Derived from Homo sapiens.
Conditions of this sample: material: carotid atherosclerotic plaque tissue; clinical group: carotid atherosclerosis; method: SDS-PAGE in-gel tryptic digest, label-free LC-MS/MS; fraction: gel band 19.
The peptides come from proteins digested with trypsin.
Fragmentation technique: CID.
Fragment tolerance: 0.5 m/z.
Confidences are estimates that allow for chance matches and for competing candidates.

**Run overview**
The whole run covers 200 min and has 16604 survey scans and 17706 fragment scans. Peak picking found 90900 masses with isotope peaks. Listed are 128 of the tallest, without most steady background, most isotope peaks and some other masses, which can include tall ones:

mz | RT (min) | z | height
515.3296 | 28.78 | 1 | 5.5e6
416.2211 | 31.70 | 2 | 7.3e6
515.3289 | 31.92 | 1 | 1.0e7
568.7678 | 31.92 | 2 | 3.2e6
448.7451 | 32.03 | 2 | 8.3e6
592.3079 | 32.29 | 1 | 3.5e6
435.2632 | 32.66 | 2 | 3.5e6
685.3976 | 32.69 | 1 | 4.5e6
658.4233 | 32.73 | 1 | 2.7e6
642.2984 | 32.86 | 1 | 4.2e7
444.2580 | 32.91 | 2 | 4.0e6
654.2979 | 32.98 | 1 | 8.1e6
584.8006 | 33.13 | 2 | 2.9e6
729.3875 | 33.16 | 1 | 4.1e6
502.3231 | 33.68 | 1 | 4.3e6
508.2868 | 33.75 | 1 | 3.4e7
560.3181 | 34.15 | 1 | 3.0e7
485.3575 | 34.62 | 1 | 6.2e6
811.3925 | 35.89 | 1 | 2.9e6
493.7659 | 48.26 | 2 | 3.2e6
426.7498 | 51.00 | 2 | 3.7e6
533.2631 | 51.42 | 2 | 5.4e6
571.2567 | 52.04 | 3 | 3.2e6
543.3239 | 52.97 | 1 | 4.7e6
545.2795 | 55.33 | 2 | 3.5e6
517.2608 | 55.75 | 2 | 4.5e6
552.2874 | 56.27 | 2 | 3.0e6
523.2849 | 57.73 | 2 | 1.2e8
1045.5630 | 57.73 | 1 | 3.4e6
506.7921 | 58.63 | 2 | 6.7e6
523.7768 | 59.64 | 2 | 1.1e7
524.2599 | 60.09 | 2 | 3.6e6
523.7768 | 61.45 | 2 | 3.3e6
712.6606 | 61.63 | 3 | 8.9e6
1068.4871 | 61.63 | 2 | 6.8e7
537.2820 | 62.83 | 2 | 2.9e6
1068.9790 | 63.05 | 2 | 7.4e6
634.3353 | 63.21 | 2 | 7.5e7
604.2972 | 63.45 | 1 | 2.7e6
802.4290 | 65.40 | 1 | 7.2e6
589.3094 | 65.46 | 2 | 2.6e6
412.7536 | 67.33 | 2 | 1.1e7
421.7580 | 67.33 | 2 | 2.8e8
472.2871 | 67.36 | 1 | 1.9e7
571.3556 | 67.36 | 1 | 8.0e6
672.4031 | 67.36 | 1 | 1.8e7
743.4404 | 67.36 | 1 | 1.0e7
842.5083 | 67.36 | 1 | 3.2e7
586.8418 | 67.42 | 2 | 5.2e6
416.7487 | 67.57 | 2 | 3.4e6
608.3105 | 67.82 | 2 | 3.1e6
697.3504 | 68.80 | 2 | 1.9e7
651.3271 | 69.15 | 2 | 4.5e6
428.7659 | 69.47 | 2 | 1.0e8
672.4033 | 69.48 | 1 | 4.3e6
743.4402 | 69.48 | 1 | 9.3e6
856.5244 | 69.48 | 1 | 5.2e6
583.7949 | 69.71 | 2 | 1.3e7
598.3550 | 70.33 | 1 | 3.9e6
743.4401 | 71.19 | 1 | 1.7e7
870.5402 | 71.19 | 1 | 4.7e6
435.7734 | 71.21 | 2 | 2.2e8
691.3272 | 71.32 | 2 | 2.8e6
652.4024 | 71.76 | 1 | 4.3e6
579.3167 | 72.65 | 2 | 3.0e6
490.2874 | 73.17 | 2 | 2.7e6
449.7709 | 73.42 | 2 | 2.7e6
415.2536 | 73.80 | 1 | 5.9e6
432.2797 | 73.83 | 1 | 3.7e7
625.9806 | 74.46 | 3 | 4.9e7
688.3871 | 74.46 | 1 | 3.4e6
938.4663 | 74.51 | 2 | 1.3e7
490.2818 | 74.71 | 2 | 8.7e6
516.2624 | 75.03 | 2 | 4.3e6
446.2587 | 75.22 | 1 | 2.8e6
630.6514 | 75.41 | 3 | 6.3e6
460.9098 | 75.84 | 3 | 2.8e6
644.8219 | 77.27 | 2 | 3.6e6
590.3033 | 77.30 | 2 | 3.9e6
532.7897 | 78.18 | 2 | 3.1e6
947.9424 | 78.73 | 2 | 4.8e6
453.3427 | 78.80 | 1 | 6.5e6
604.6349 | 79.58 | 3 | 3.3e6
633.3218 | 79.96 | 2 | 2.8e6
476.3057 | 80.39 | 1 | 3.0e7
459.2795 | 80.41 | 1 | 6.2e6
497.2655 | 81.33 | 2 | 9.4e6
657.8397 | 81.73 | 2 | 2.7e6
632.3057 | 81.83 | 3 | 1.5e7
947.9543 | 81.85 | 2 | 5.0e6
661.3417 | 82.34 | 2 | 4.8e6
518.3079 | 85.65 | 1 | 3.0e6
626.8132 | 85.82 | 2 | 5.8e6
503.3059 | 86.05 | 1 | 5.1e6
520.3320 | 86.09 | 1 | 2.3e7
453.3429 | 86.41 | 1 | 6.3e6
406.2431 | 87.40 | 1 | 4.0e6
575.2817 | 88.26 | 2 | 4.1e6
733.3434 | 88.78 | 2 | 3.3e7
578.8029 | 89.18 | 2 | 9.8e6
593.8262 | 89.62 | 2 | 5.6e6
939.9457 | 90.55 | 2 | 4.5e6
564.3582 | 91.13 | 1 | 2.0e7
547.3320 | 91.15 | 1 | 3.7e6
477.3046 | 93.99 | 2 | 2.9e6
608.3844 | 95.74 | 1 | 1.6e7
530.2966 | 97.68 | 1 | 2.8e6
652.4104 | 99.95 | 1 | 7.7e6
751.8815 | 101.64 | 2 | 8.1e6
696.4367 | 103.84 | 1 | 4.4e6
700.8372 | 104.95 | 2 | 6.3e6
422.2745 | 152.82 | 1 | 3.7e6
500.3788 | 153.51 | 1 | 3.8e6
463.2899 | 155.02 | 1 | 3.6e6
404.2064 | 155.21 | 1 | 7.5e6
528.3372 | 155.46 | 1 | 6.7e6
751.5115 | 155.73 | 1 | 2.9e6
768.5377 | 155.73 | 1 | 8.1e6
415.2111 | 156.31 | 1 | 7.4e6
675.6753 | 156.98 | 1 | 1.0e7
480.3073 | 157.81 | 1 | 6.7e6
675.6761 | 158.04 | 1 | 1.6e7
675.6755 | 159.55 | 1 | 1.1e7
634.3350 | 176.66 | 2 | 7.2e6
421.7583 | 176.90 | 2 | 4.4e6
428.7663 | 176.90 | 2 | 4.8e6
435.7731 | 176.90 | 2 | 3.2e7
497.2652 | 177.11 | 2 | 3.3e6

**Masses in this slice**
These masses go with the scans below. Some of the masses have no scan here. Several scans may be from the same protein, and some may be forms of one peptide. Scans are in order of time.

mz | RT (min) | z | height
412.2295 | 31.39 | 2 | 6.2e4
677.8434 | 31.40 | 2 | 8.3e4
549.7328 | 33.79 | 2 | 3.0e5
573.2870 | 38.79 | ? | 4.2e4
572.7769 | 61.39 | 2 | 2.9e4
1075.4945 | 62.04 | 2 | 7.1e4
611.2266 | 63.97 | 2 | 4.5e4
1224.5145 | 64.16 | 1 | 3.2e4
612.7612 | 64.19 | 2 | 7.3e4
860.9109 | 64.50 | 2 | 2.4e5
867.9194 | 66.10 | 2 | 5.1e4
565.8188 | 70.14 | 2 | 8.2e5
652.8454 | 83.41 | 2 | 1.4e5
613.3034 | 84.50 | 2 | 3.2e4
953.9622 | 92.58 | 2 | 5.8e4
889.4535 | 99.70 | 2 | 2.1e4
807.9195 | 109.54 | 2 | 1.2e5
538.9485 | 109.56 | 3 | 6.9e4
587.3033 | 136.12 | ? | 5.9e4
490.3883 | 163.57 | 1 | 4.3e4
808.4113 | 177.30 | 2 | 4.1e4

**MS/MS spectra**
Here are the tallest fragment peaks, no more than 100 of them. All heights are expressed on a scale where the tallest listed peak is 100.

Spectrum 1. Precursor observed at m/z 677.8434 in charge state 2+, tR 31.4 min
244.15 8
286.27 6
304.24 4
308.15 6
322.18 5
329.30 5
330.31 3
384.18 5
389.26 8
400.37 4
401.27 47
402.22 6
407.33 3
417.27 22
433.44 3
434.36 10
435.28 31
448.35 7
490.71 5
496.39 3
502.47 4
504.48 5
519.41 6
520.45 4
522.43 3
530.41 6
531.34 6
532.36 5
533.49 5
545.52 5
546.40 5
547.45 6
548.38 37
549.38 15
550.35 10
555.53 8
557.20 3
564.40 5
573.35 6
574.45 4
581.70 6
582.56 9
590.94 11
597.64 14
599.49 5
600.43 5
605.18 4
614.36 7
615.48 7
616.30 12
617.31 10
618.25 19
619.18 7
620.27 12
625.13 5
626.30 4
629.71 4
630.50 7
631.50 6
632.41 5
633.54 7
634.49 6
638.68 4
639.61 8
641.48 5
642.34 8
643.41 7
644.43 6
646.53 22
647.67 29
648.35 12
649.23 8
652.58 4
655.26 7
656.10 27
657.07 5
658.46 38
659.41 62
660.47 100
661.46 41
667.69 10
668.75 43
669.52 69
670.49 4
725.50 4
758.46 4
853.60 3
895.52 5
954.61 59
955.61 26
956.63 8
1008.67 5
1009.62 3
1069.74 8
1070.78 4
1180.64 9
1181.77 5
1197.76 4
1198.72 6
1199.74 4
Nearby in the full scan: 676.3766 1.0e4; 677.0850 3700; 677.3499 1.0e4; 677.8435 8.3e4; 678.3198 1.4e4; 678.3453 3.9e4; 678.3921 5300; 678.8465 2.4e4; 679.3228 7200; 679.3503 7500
Assignment: REN(+0.98)TQQHITAR
ID confidence: near certain
Close rivals: nothing close
Protein: Cathepsin G (CTSG, P08311)
Ion assignments: b2 = 286.27, y3-H2O = 329.30, b3-NH3 = 384.18, b3 = 401.27, b3 isotope = 402.22, b10++ or y10-H2O++ = 590.94, y5 = 597.64, b5 = 630.50, precursor-H2O++ = 668.75, y6 = 725.50, b6 = 758.46, y7 = 853.60, b7 = 895.52, y8 = 954.61, y8 isotope = 955.61, b8 = 1008.67, b8 isotope = 1009.62, y9 = 1069.74, y9 isotope = 1070.78, b10 = 1180.64, y10 = 1198.72, y10 isotope = 1199.74

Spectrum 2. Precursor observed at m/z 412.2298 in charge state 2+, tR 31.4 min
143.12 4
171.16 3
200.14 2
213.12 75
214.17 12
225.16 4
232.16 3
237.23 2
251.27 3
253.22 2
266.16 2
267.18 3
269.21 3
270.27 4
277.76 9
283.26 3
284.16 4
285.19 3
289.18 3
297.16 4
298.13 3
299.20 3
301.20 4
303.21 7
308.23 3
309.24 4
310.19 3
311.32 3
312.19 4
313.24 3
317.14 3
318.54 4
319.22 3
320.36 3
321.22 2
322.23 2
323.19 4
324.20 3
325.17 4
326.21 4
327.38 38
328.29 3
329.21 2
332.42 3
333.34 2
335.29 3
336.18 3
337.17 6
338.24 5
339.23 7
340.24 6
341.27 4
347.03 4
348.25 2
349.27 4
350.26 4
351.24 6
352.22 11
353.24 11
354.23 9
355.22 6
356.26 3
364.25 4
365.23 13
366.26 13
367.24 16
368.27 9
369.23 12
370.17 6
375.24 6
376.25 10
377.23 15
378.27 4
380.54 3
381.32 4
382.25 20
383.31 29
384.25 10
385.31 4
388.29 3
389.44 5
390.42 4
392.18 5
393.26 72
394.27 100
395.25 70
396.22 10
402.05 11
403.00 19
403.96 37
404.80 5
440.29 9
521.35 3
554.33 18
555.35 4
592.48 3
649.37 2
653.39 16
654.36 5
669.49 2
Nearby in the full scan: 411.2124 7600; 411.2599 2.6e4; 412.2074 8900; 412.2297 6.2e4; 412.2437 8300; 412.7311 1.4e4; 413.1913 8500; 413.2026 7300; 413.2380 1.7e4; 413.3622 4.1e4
Assignment: GIVNHAGR
ID confidence: near certain
Close rivals: nothing close
Protein: Complement factor D (CFD, P00746)
Ion assignments: a2 = 143.12, b2 = 171.16, y2 = 232.16, b3 = 270.27, y5++ = 277.76, y3 = 303.21, y6++ = 327.38, b4-H2O = 366.26, b4-NH3 = 367.24, y4 = 440.29, b5 = 521.35, y5 = 554.33, y5 isotope = 555.35, b7 = 649.37, y6 = 653.39, y6 isotope = 654.36

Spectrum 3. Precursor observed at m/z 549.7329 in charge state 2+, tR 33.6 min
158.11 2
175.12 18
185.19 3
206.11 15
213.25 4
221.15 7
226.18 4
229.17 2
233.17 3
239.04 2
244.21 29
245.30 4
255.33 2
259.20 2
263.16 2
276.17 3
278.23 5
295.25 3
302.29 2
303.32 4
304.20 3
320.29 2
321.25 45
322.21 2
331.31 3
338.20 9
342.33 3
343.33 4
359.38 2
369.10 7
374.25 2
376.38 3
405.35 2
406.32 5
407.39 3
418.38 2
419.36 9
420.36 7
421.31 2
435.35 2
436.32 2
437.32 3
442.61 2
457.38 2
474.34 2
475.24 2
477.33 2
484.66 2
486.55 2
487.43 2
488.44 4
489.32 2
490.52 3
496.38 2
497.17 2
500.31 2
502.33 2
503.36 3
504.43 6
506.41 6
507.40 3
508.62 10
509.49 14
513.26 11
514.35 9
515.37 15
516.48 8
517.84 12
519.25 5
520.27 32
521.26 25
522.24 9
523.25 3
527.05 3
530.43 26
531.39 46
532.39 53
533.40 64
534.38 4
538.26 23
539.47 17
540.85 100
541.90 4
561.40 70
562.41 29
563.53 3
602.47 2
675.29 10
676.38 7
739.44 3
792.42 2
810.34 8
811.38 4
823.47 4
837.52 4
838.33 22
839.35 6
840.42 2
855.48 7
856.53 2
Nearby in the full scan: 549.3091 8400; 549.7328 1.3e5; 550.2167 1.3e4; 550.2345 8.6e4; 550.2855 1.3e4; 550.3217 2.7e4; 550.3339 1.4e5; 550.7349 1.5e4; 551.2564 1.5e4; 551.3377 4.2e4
Assignment: QM(+15.99)M(+15.99)DPGYPK
ID confidence: very likely
Close rivals: nothing close
Protein: Macrophage metalloelastase (MMP12, P39900)
Ion assignments: y2-H2O = 226.18, y2 = 244.21, b2-NH3 = 259.20, b2 = 276.17, b3-NH3 = 406.32, b4-H2O = 520.27, b4 = 538.26, precursor-H2O++ = 540.85, y5 = 561.40, y5 isotope = 562.41, b6-NH3 = 675.29, y7 = 823.47, b7-NH3 = 838.33, b7-NH3 isotope = 839.35, b7 = 855.48, b7 isotope = 856.53

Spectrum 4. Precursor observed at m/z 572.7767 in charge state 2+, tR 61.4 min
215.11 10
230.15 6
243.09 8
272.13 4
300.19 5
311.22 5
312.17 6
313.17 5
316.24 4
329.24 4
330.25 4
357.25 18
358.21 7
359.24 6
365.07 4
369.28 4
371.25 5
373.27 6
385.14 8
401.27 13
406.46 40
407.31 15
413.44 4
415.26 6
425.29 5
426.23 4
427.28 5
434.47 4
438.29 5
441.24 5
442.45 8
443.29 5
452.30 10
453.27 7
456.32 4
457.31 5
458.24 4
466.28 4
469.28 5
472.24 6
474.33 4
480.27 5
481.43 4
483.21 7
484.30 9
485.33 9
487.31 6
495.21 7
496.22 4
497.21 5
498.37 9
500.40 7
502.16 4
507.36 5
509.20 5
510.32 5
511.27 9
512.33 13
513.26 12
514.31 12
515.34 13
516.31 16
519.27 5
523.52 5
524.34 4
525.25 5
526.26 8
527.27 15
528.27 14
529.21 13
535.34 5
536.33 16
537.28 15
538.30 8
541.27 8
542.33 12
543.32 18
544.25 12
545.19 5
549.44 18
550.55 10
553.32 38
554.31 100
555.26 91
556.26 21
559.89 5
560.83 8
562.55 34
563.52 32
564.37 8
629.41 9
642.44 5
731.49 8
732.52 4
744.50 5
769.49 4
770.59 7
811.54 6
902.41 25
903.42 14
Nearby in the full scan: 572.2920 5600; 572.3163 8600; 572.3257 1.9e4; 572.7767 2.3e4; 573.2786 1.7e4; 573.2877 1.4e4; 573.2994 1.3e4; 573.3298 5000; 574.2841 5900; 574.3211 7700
Assignment: IESGELDPER
ID confidence: toss-up
Close rivals: nothing close
Protein: Ras-related protein Rab-4A (RAB4A, P20338), if the peptide is right
Ion assignments: a2 = 215.11, b2 = 243.09, b3-H2O = 312.17, b3 = 330.25, b4-H2O = 369.28, y3 = 401.27, y4-H2O or b5-H2O = 498.37, y4 or b5 = 516.31, y5 or b6 = 629.41, b7 = 744.50, y8 = 902.41, y8 isotope = 903.42

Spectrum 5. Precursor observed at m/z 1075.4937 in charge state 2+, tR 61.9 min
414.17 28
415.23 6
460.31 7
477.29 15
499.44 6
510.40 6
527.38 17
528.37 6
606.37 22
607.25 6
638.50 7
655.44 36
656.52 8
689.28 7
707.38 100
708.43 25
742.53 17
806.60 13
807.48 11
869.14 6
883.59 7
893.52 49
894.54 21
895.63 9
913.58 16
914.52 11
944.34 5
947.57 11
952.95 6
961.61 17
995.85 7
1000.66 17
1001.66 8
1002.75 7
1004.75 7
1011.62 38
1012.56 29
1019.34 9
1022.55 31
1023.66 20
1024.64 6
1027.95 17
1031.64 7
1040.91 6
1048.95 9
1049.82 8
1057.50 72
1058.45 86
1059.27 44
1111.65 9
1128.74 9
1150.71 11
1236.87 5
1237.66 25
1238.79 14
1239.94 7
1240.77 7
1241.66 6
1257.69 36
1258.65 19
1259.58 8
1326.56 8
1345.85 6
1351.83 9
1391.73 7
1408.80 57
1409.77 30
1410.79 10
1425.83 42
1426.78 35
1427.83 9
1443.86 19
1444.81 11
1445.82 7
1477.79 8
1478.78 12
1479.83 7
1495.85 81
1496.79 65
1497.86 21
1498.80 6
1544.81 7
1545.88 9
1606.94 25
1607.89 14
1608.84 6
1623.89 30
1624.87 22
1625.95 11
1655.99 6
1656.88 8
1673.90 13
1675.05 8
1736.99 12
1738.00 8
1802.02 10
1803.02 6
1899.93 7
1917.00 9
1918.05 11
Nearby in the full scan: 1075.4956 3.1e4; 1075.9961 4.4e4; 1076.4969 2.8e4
Assignment: none found

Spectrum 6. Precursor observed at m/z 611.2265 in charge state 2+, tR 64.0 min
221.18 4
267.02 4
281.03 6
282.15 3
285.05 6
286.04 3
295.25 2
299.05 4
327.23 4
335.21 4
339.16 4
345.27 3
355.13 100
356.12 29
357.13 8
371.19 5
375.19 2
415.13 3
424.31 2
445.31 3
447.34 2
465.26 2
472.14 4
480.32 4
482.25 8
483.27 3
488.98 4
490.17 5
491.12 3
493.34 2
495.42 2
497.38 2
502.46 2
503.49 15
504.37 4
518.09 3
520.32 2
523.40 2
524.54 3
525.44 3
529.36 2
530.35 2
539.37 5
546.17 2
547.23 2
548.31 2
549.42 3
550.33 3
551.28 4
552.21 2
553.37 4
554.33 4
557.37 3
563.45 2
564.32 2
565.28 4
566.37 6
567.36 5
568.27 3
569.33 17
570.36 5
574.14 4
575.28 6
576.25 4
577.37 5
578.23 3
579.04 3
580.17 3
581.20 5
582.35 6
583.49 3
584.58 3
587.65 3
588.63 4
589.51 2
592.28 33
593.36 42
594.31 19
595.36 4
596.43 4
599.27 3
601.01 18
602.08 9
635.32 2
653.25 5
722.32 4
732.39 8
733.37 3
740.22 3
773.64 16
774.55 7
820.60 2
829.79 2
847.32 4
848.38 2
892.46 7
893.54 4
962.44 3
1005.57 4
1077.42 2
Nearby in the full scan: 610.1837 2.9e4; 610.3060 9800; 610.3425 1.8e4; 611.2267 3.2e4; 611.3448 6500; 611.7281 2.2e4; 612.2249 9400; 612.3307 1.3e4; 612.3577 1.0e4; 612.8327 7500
Assignment: GSDDDYSFC(+57.02)R
ID confidence: very likely
Close rivals: nothing close
Protein: Lymphocyte antigen 96 (LY96, Q9Y6Y9)
Ion assignments: y2 = 335.21, b4 = 375.19, y3-NH3 = 465.26, b5-H2O = 472.14, y3 = 482.25, y3 isotope = 483.27, b5 = 490.17, y4-H2O = 551.28, y4 = 569.33, y4 isotope = 570.36, b6-H2O = 635.32, b6 = 653.25, b7-H2O = 722.32, y5 = 732.39, y5 isotope = 733.37, b7 = 740.22, y6 = 847.32, y6 isotope = 848.38, y7 = 962.44, y8 = 1077.42

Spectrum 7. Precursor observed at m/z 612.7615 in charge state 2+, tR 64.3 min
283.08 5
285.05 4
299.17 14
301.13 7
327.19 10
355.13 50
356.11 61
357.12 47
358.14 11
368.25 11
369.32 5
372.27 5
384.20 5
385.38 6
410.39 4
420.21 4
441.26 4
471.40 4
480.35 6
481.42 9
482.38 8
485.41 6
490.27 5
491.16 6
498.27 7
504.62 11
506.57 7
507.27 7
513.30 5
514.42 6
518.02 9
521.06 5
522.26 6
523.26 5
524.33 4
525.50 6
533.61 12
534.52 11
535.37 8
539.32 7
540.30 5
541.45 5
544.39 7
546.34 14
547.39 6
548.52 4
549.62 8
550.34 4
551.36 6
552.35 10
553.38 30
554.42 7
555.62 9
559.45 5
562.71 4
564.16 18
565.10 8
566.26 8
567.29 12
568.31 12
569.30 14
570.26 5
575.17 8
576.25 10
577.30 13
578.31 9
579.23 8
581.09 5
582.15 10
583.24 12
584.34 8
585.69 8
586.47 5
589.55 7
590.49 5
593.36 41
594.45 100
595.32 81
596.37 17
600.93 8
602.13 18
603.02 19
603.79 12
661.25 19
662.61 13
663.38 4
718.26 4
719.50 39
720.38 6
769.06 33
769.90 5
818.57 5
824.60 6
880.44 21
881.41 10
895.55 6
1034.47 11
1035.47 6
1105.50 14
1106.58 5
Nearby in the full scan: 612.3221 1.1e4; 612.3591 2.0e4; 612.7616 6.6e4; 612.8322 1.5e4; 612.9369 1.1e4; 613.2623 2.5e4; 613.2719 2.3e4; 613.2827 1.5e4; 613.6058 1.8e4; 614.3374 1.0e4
Assignment: YYGGGYGSTQAT
ID confidence: near certain
Close rivals: nothing close
Protein: Complement C3 (C3, P01024)
Ion assignments: a2 = 299.17, y3-H2O = 301.13, b2 = 327.19, a3 = 356.11, b3 = 384.20, y4 = 420.21, b4 = 441.26, y5-NH3 = 490.27, b5 = 498.27, y5 = 507.27, y6-H2O = 546.34, y6-H2O isotope = 547.39, y6 = 564.16, y6 isotope = 565.10, b6 = 661.25, b7 = 718.26, y10-H2O = 880.44, y10-H2O isotope = 881.41, b10 = 1034.47, b10 isotope = 1035.47, b11 = 1105.50, b11 isotope = 1106.58

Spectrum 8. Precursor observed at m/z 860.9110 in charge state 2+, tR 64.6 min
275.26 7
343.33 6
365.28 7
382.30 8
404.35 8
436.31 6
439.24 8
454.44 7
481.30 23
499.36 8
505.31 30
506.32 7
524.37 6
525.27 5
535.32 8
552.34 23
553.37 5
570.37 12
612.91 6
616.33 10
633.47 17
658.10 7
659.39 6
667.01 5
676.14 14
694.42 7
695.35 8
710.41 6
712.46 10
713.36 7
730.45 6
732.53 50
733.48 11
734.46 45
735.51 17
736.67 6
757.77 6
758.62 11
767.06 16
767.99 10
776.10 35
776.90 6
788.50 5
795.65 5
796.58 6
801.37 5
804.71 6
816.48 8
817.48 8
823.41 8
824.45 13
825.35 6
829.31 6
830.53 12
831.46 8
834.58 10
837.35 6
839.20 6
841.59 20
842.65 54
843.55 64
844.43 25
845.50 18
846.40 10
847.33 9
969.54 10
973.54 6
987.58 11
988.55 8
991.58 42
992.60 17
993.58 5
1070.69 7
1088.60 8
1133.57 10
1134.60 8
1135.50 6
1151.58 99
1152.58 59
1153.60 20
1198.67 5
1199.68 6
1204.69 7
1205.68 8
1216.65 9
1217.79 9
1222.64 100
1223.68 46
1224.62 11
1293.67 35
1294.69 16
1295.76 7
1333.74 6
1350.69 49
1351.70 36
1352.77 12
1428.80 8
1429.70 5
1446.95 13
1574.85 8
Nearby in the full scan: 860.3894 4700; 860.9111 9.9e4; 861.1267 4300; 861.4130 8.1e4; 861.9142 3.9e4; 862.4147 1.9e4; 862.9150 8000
Assignment: LGSLGAAC(+57.02)EQTQTEGAK
ID confidence: near certain
Close rivals: nothing close
Protein: Complement component C8 alpha chain (C8A, P07357)
Ion assignments: y3 = 275.26, a4 = 343.33, y4 = 404.35, b6-H2O = 481.30, b6 = 499.36, y5 = 505.31, y5 isotope = 506.32, b7-H2O = 552.34, b7 = 570.37, y6-NH3 = 616.33, y6 = 633.47, y13++ = 676.14, b8-H2O = 712.46, b8 = 730.45, y14++ = 732.53, y7 = 734.46, y7 isotope = 735.51, y15-H2O++ = 767.06, y15++ = 776.10, b10-H2O = 969.54, y9-H2O = 973.54, b10 = 987.58, b10 isotope = 988.55, y9 = 991.58, y9 isotope = 992.60, b11-H2O = 1070.69, b11 = 1088.60, y10-H2O = 1133.57, y10 = 1151.58, y10 isotope = 1152.58, b12-H2O = 1198.67, b12-NH3 = 1199.68, y11-H2O = 1204.69, y11-NH3 = 1205.68, b12 = 1216.65, b12 isotope = 1217.79, y11 = 1222.64, y11 isotope = 1223.68, y12 = 1293.67, y12 isotope = 1294.69, y13-NH3 = 1333.74, y13 = 1350.69, y13 isotope = 1351.70, b14-H2O = 1428.80, b16 = 1574.85

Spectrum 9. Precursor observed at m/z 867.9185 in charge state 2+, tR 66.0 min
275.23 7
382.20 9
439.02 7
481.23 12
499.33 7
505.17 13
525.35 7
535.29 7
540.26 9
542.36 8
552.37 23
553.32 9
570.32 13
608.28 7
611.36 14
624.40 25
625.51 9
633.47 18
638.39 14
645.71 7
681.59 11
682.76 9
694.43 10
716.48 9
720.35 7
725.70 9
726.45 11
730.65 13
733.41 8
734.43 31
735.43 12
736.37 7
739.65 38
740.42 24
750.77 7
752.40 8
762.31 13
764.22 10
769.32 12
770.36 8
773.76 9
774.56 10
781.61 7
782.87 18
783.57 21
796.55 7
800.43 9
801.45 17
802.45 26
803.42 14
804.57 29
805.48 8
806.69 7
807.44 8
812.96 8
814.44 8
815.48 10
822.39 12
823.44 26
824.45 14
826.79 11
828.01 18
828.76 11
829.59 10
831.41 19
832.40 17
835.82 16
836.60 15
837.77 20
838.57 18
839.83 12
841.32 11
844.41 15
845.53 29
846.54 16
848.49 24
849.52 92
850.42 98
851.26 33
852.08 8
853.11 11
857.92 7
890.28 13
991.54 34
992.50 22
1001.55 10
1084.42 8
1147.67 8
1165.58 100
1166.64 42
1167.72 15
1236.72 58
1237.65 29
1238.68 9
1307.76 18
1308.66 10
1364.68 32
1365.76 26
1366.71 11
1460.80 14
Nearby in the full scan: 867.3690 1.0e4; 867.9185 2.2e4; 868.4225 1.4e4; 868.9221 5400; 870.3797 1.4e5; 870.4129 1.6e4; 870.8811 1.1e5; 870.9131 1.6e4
Against scan 8, the neutral mass is about 14.02 Da heavier. Recurring here: scan 8's b6, b7, y3, y5, y6 and y7. Moved by the same mass: that scan's b10 to 1001.55, y10 to 1165.58, y11 to 1236.72, y12 to 1307.76, y13 to 1364.68.
Assignment: LGSLGAAC(+57.02)E(+14.02)QTQTEGAK
ID confidence: very likely
Close rivals: nothing close
Protein: Complement component C8 alpha chain (C8A, P07357)
Ion assignments: y3 = 275.23, b6-H2O = 481.23, b6 = 499.33, y5 = 505.17, a7 = 542.36, b7-H2O = 552.37, b7-H2O isotope = 553.32, b7 = 570.32, y6 = 633.47, y7-H2O = 716.48, y7 = 734.43, y7 isotope = 735.43, y14++ = 739.65, b10 = 1001.55, b11-H2O = 1084.42, y10-H2O = 1147.67, y10 = 1165.58, y10 isotope = 1166.64, y11 = 1236.72, y11 isotope = 1237.65, y12 = 1307.76, y12 isotope = 1308.66, y13 = 1364.68, y13 isotope = 1365.76, b14 = 1460.80

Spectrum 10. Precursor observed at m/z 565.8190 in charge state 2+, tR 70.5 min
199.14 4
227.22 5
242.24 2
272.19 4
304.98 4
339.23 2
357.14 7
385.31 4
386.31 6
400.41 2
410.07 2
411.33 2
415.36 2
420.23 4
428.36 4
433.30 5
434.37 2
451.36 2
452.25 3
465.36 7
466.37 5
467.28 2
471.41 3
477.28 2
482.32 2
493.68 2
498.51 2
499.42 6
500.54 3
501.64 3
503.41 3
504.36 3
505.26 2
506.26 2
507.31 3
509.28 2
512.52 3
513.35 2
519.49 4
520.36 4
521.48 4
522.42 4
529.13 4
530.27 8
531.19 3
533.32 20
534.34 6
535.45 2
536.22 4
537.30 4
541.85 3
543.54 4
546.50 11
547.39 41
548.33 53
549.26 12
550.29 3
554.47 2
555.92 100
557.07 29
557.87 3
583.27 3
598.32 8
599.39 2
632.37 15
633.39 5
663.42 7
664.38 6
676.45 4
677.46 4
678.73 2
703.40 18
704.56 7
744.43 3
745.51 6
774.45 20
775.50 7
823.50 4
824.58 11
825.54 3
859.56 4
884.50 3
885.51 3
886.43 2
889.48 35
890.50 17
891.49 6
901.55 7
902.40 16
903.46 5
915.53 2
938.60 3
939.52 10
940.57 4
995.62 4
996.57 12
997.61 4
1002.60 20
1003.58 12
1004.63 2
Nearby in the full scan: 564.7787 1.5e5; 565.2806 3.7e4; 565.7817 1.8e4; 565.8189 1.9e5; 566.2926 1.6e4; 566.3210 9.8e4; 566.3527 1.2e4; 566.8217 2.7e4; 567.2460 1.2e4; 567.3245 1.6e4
Assignment: KIDAAVFNPR
ID confidence: near certain
Close rivals: nothing close
Protein: Macrophage metalloelastase (MMP12, P39900)
Ion assignments: b2 = 242.24, y2 = 272.19, b3-H2O = 339.23, b3 = 357.14, y3 = 386.31, b4-NH3 = 411.33, b4 = 428.36, b5-NH3 = 482.32, y4 = 533.32, y4 isotope = 534.34, b6 = 598.32, b6 isotope = 599.39, y5 = 632.37, y5 isotope = 633.39, y6 = 703.40, y6 isotope = 704.56, b7 = 745.51, y7 = 774.45, y7 isotope = 775.50, b8 = 859.56, y8 = 889.48, y8 isotope = 890.50, b9-H2O = 938.60, b9-NH3 = 939.52, b9-NH3 isotope = 940.57, y9 = 1002.60, y9 isotope = 1003.58

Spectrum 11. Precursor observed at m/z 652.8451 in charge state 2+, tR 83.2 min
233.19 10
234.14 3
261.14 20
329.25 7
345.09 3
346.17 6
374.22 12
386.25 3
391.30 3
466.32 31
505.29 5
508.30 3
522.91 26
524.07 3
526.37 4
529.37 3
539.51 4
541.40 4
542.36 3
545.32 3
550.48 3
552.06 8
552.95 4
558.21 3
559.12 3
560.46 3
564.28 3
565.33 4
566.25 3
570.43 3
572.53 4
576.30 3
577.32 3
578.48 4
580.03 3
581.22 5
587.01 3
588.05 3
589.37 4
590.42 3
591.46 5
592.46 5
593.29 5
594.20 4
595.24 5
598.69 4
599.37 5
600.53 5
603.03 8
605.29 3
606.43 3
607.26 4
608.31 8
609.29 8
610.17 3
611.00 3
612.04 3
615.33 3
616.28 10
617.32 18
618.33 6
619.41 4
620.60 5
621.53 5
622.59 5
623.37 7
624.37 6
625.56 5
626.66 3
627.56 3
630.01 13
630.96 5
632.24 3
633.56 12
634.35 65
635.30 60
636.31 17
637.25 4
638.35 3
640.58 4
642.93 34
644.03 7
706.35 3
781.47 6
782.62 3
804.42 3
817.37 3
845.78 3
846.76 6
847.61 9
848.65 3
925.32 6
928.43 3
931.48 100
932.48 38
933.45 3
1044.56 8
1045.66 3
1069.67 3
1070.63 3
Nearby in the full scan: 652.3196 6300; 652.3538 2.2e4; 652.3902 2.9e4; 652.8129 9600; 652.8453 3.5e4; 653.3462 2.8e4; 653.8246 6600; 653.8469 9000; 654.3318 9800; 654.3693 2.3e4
Assignment: unassigned

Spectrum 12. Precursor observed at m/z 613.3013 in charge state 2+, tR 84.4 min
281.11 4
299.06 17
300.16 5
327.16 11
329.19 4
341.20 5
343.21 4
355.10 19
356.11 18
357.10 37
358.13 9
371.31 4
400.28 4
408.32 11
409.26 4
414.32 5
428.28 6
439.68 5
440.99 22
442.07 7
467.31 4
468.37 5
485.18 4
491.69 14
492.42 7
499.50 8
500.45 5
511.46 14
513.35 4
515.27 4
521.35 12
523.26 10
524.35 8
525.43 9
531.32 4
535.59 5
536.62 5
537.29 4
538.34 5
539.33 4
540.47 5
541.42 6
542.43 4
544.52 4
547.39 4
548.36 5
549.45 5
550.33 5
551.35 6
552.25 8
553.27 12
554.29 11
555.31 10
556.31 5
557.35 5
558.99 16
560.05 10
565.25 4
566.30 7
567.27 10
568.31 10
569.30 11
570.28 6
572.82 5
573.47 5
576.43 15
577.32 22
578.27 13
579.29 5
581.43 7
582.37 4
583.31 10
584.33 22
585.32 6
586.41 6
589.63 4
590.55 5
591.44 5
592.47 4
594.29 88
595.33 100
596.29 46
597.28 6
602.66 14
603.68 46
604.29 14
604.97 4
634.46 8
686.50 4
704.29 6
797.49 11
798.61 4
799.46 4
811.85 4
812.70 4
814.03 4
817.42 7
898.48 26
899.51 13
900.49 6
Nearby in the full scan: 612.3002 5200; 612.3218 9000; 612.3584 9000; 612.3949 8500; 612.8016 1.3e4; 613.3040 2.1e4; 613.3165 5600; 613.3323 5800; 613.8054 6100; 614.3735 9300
Assignment: LM(+15.99)M(+15.99)ILAMNEK
ID confidence: long shot
Close rivals: YYTYLIM(+15.99)NK at M+1 [long shot]; LMM(+15.99)ILAM(+15.99)NEK [long shot]
Protein: Bax inhibitor 1 (TMBIM6, P55061), if the peptide is right
Ion assignments under the best match: b3 = 408.32, b3 isotope = 409.26, y4 or b4 = 521.35, precursor-H2O++ = 604.29, b5 = 634.46

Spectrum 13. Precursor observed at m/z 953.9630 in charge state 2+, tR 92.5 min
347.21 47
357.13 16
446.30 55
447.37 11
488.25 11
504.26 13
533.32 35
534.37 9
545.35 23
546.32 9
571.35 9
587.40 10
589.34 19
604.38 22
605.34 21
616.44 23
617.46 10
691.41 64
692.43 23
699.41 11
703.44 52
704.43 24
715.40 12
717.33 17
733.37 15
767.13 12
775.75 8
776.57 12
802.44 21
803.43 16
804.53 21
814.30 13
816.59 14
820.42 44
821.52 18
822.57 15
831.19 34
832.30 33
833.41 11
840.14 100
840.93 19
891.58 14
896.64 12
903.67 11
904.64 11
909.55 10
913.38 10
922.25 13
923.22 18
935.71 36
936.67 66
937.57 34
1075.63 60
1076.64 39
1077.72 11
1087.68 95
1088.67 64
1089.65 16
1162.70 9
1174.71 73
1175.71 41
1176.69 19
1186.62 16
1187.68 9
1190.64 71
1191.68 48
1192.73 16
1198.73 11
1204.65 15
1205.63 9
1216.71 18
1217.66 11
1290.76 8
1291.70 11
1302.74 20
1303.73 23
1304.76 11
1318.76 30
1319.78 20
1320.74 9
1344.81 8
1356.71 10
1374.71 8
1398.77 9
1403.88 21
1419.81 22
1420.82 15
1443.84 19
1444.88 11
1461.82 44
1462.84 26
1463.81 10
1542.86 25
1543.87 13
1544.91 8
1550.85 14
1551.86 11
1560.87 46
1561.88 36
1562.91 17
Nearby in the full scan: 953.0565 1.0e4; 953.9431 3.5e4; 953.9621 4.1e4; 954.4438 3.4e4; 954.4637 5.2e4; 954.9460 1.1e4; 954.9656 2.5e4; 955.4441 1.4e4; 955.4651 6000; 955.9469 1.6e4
Assignment: unidentified

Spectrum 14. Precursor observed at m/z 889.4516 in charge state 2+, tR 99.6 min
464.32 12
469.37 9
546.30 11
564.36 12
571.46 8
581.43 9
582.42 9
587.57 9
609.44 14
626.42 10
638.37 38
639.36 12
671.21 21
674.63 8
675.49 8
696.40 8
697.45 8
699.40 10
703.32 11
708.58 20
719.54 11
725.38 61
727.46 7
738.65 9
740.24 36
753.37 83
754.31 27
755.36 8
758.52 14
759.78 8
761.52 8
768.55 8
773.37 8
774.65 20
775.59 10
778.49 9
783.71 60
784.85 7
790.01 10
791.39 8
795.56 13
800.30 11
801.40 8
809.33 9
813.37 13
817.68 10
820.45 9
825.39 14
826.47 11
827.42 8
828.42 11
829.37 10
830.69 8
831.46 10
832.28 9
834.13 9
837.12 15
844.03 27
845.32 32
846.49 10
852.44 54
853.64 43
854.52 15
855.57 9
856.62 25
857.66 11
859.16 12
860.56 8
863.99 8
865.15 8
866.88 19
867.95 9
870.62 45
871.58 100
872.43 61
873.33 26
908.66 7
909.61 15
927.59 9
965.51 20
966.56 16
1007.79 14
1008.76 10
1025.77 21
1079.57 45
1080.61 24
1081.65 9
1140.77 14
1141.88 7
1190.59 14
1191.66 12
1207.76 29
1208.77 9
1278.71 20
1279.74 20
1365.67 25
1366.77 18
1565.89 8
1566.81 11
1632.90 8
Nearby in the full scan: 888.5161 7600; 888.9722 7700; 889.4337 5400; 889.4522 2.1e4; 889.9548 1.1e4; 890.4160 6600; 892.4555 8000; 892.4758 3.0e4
Assignment: LVSLSAQNLVDC(+71.04)STEK
ID confidence: very likely
Close rivals: nothing close
Protein: Cathepsin S (CTSS, P25774)
Ion assignments: y4 = 464.32, b6 = 571.46, y5 = 638.37, y5 isotope = 639.36, b7 = 699.40, y13++ = 740.24, y6 = 753.37, y6 isotope = 754.31, y14++ = 783.71, b8-H2O = 795.56, y7 = 852.44, b9-H2O = 908.66, b9-NH3 = 909.61, y8 = 965.51, b10 = 1025.77, y9 = 1079.57, y9 isotope = 1080.61, b11 = 1140.77, b11 isotope = 1141.88, y10-NH3 = 1190.59, y10-NH3 isotope = 1191.66, y10 = 1207.76, y10 isotope = 1208.77, y11 = 1278.71, y11 isotope = 1279.74, y12 = 1365.67, y12 isotope = 1366.77, y14 = 1565.89

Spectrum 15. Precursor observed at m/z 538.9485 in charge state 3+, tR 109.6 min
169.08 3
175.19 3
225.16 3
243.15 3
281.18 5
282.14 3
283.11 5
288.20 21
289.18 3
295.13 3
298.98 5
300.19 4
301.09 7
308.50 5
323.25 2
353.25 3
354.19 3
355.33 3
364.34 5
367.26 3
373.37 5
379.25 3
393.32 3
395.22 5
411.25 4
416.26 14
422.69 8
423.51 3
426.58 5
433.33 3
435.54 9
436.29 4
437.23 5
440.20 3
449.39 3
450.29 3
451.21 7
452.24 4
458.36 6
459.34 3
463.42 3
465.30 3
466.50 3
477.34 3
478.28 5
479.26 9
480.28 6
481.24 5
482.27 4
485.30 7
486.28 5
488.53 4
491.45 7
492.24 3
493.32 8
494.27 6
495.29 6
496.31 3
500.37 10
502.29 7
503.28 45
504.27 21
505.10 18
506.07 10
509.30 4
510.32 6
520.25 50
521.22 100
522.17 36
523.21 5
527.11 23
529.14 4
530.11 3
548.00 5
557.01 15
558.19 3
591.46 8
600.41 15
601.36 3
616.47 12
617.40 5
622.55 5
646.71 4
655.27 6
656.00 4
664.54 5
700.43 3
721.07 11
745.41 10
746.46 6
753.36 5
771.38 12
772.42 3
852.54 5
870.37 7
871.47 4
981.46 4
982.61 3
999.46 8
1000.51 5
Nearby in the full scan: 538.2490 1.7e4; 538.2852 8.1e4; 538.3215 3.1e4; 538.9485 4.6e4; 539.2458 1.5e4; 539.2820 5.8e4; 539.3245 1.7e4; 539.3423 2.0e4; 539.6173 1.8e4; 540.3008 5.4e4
Assignment: EIEQEAAVELSQLR
ID confidence: near certain
Close rivals: nothing close
Protein: Cytochrome b-c1 complex subunit Rieske, mitochondrial (UQCRFS1, P47985)
Ion assignments: y1 = 175.19, b2-H2O = 225.16, b2 = 243.15, y2 = 288.20, y3 = 416.26, y7++ = 422.69, b8++ = 435.54, b9++ or b4 = 500.37, y4 = 503.28, b10++ = 557.01, b11-H2O++ = 591.46, b11++ = 600.41, y5 = 616.47, y5 isotope = 617.40, b13++ = 721.07, y6 = 745.41, y6 isotope = 746.46, b7 = 771.38, b7 isotope = 772.42, b8 = 870.37, b8 isotope = 871.47, b9 = 999.46, b9 isotope = 1000.51

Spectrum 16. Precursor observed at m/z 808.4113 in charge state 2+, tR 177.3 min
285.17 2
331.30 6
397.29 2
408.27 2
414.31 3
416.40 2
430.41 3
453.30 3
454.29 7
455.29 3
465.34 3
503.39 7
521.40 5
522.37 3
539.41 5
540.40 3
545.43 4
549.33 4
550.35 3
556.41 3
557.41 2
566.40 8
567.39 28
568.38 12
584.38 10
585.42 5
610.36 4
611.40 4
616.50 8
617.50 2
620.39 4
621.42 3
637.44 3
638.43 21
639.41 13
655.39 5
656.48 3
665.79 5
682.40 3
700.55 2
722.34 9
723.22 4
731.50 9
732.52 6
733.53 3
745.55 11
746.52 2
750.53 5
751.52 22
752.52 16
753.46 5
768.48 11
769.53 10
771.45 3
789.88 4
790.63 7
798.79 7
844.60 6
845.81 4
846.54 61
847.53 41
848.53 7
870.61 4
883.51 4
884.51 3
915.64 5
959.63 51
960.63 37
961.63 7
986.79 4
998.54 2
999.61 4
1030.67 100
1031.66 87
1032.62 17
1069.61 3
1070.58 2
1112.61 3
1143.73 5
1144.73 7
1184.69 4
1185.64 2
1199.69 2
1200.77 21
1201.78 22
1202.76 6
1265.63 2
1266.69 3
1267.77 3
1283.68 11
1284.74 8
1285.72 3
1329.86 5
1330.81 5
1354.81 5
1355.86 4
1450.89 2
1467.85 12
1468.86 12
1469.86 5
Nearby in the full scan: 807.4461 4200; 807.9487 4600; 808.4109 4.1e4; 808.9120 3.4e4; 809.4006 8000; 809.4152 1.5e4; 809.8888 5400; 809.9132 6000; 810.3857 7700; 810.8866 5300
Assignment: EIEQEAAVELSQLR at M+1
ID confidence: long shot
Close rivals: GTSPKIPEGQSSDRR at M+1 [long shot]
Protein: Cytochrome b-c1 complex subunit Rieske, mitochondrial (UQCRFS1, P47985), if the peptide is right
Ion assignments under the best match: y3 = 416.40, y4 = 503.39, y5 = 616.50, y5 isotope = 617.50, b6-H2O = 682.40, y6 = 745.55, y6 isotope = 746.52, b7 = 771.45, y7 = 844.60, b8 = 870.61, y8 = 915.64, b9 = 999.61, b10 = 1112.61, b11 = 1199.69, y13-H2O = 1467.85, y13-H2O isotope = 1468.86

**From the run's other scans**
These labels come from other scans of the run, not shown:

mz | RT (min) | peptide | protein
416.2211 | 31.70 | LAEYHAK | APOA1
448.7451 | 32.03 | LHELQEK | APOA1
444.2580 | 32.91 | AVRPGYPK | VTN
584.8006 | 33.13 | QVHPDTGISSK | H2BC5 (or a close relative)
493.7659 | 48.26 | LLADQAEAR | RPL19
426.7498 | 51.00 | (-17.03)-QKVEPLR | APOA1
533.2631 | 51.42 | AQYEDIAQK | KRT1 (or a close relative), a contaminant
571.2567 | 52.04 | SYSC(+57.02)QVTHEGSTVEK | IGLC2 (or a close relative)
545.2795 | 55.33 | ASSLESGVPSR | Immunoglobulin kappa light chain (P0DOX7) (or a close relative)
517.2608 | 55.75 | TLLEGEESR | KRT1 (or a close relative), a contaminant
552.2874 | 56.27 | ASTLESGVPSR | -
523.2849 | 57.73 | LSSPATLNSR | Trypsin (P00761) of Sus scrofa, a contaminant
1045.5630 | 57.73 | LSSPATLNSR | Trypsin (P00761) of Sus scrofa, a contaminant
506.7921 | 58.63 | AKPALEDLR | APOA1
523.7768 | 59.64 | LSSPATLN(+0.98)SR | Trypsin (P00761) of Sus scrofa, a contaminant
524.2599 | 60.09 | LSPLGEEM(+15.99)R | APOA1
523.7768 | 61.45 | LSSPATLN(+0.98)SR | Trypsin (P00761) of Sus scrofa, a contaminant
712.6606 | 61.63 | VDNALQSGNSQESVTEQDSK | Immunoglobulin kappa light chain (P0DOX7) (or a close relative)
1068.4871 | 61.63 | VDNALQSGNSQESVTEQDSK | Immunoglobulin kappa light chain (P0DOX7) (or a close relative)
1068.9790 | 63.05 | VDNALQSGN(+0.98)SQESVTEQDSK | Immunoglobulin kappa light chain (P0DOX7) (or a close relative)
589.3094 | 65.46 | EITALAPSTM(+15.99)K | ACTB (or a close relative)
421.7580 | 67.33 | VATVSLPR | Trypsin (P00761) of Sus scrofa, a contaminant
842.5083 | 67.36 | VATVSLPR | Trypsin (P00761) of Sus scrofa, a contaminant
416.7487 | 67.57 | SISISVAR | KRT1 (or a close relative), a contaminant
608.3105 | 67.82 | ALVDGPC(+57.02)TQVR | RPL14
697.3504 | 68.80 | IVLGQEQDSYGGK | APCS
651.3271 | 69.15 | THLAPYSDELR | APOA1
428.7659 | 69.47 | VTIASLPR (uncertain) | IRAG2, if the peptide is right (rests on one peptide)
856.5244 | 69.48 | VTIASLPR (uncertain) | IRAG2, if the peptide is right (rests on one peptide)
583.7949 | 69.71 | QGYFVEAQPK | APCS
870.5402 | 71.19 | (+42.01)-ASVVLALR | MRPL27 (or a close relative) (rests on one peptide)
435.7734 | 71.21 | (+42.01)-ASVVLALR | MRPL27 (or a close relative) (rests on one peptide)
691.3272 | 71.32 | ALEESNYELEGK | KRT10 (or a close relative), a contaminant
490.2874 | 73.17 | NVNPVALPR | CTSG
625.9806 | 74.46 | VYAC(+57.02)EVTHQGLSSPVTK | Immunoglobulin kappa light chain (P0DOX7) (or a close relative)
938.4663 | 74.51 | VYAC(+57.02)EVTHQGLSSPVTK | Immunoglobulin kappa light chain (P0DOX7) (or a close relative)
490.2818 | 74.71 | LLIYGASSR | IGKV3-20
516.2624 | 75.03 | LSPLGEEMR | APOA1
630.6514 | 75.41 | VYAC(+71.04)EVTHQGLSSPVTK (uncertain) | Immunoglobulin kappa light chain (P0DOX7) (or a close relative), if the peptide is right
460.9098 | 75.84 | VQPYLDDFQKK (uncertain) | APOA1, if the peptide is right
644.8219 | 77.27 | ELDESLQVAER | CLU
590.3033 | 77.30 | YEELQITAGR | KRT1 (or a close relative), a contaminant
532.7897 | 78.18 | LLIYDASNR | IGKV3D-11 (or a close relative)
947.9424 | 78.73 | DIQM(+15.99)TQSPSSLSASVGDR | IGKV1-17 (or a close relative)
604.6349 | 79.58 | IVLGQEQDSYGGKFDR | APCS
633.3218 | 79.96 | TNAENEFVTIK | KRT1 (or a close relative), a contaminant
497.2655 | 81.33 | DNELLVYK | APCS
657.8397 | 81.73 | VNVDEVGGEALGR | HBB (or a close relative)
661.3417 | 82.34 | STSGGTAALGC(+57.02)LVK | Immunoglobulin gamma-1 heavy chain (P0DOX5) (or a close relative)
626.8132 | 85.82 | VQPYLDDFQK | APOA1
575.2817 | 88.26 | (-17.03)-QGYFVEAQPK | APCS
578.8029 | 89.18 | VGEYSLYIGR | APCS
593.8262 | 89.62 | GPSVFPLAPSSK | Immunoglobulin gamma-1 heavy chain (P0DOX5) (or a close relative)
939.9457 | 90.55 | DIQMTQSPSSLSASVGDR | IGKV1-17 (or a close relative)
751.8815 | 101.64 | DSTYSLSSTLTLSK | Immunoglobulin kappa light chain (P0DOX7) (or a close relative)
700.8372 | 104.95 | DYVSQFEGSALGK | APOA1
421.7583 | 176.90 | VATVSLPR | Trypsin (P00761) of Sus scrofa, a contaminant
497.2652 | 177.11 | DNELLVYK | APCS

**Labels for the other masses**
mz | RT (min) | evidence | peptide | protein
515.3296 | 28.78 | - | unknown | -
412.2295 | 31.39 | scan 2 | GIVNHAGR | CFD
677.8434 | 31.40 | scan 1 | REN(+0.98)TQQHITAR | CTSG
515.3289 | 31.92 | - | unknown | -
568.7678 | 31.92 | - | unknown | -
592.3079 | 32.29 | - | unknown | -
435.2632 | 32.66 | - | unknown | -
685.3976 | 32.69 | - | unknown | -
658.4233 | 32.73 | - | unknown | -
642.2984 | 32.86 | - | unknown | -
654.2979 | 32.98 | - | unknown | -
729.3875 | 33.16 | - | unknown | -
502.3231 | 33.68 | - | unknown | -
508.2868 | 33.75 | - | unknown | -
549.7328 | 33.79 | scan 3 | QM(+15.99)M(+15.99)DPGYPK | MMP12
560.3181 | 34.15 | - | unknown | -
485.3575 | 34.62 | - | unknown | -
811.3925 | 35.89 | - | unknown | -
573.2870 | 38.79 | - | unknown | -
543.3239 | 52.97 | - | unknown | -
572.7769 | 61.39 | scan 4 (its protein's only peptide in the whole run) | IESGELDPER (only a guess) | RAB4A, if the peptide is right (rests on one peptide)
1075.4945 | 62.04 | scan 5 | unknown | -
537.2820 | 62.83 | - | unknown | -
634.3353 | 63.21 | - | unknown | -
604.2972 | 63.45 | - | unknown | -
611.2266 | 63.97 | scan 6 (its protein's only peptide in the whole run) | GSDDDYSFC(+57.02)R | LY96 (rests on one peptide)
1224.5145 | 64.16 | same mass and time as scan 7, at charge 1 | YYGGGYGSTQAT | C3
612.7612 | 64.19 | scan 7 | YYGGGYGSTQAT | C3
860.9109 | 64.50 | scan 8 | LGSLGAAC(+57.02)EQTQTEGAK | C8A
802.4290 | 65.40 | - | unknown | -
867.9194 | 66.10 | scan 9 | LGSLGAAC(+57.02)E(+14.02)QTQTEGAK | C8A
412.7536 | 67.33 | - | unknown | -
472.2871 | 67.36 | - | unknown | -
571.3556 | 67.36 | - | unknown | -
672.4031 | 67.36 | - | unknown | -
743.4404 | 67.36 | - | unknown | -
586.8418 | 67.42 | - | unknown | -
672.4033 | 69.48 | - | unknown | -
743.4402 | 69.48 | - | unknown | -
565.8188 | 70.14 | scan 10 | KIDAAVFNPR | MMP12
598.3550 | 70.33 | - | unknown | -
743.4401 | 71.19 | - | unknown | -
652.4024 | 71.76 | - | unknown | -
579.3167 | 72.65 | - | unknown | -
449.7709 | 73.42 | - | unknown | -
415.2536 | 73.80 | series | probably an ethoxylated polymer, one of a series with steps of C2H4O | -
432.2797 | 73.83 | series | probably an ethoxylated polymer, one of a series with steps of C2H4O | -
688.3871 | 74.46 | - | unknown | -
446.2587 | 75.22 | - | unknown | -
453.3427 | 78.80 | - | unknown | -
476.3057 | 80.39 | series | probably an ethoxylated polymer, one of a series with steps of C2H4O | -
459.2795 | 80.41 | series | probably an ethoxylated polymer, one of a series with steps of C2H4O | -
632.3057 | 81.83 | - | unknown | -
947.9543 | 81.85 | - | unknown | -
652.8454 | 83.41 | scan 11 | unknown | -
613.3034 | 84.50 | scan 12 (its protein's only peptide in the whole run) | LM(+15.99)M(+15.99)ILAMNEK (only a guess) | TMBIM6, if the peptide is right (rests on one peptide)
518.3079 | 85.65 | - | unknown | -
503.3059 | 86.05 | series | probably an ethoxylated polymer, one of a series with steps of C2H4O | -
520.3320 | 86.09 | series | probably an ethoxylated polymer, one of a series with steps of C2H4O | -
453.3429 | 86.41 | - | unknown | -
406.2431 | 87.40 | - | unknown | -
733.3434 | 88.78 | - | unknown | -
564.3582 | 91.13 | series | probably an ethoxylated polymer, one of a series with steps of C2H4O | -
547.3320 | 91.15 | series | probably an ethoxylated polymer, one of a series with steps of C2H4O | -
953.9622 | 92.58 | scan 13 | unknown | -
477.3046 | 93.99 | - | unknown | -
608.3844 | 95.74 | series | probably an ethoxylated polymer, one of a series with steps of C2H4O | -
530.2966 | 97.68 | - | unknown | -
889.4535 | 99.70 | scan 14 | LVSLSAQNLVDC(+71.04)STEK | CTSS
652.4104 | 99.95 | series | probably an ethoxylated polymer, one of a series with steps of C2H4O | -
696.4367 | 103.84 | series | probably an ethoxylated polymer, one of a series with steps of C2H4O | -
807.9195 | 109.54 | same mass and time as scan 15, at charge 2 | EIEQEAAVELSQLR | UQCRFS1
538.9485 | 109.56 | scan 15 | EIEQEAAVELSQLR | UQCRFS1
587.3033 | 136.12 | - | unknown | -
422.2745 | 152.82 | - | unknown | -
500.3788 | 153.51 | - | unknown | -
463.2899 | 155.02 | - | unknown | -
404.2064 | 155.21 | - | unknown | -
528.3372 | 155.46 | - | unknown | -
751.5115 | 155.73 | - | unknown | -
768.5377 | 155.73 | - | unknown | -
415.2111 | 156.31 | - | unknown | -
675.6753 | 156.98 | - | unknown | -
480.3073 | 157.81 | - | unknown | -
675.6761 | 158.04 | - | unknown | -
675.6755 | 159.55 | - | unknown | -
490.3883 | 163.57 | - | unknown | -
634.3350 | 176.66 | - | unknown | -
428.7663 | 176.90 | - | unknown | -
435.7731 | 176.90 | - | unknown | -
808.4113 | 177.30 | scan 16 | EIEQEAAVELSQLR at M+1 (only a guess) | UQCRFS1, if the peptide is right

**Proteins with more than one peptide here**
- Scans 3 and 10: 2 peptides of Macrophage metalloelastase (MMP12, P39900). These scans cover residues 379-388 and 408-416 of its 470 residues.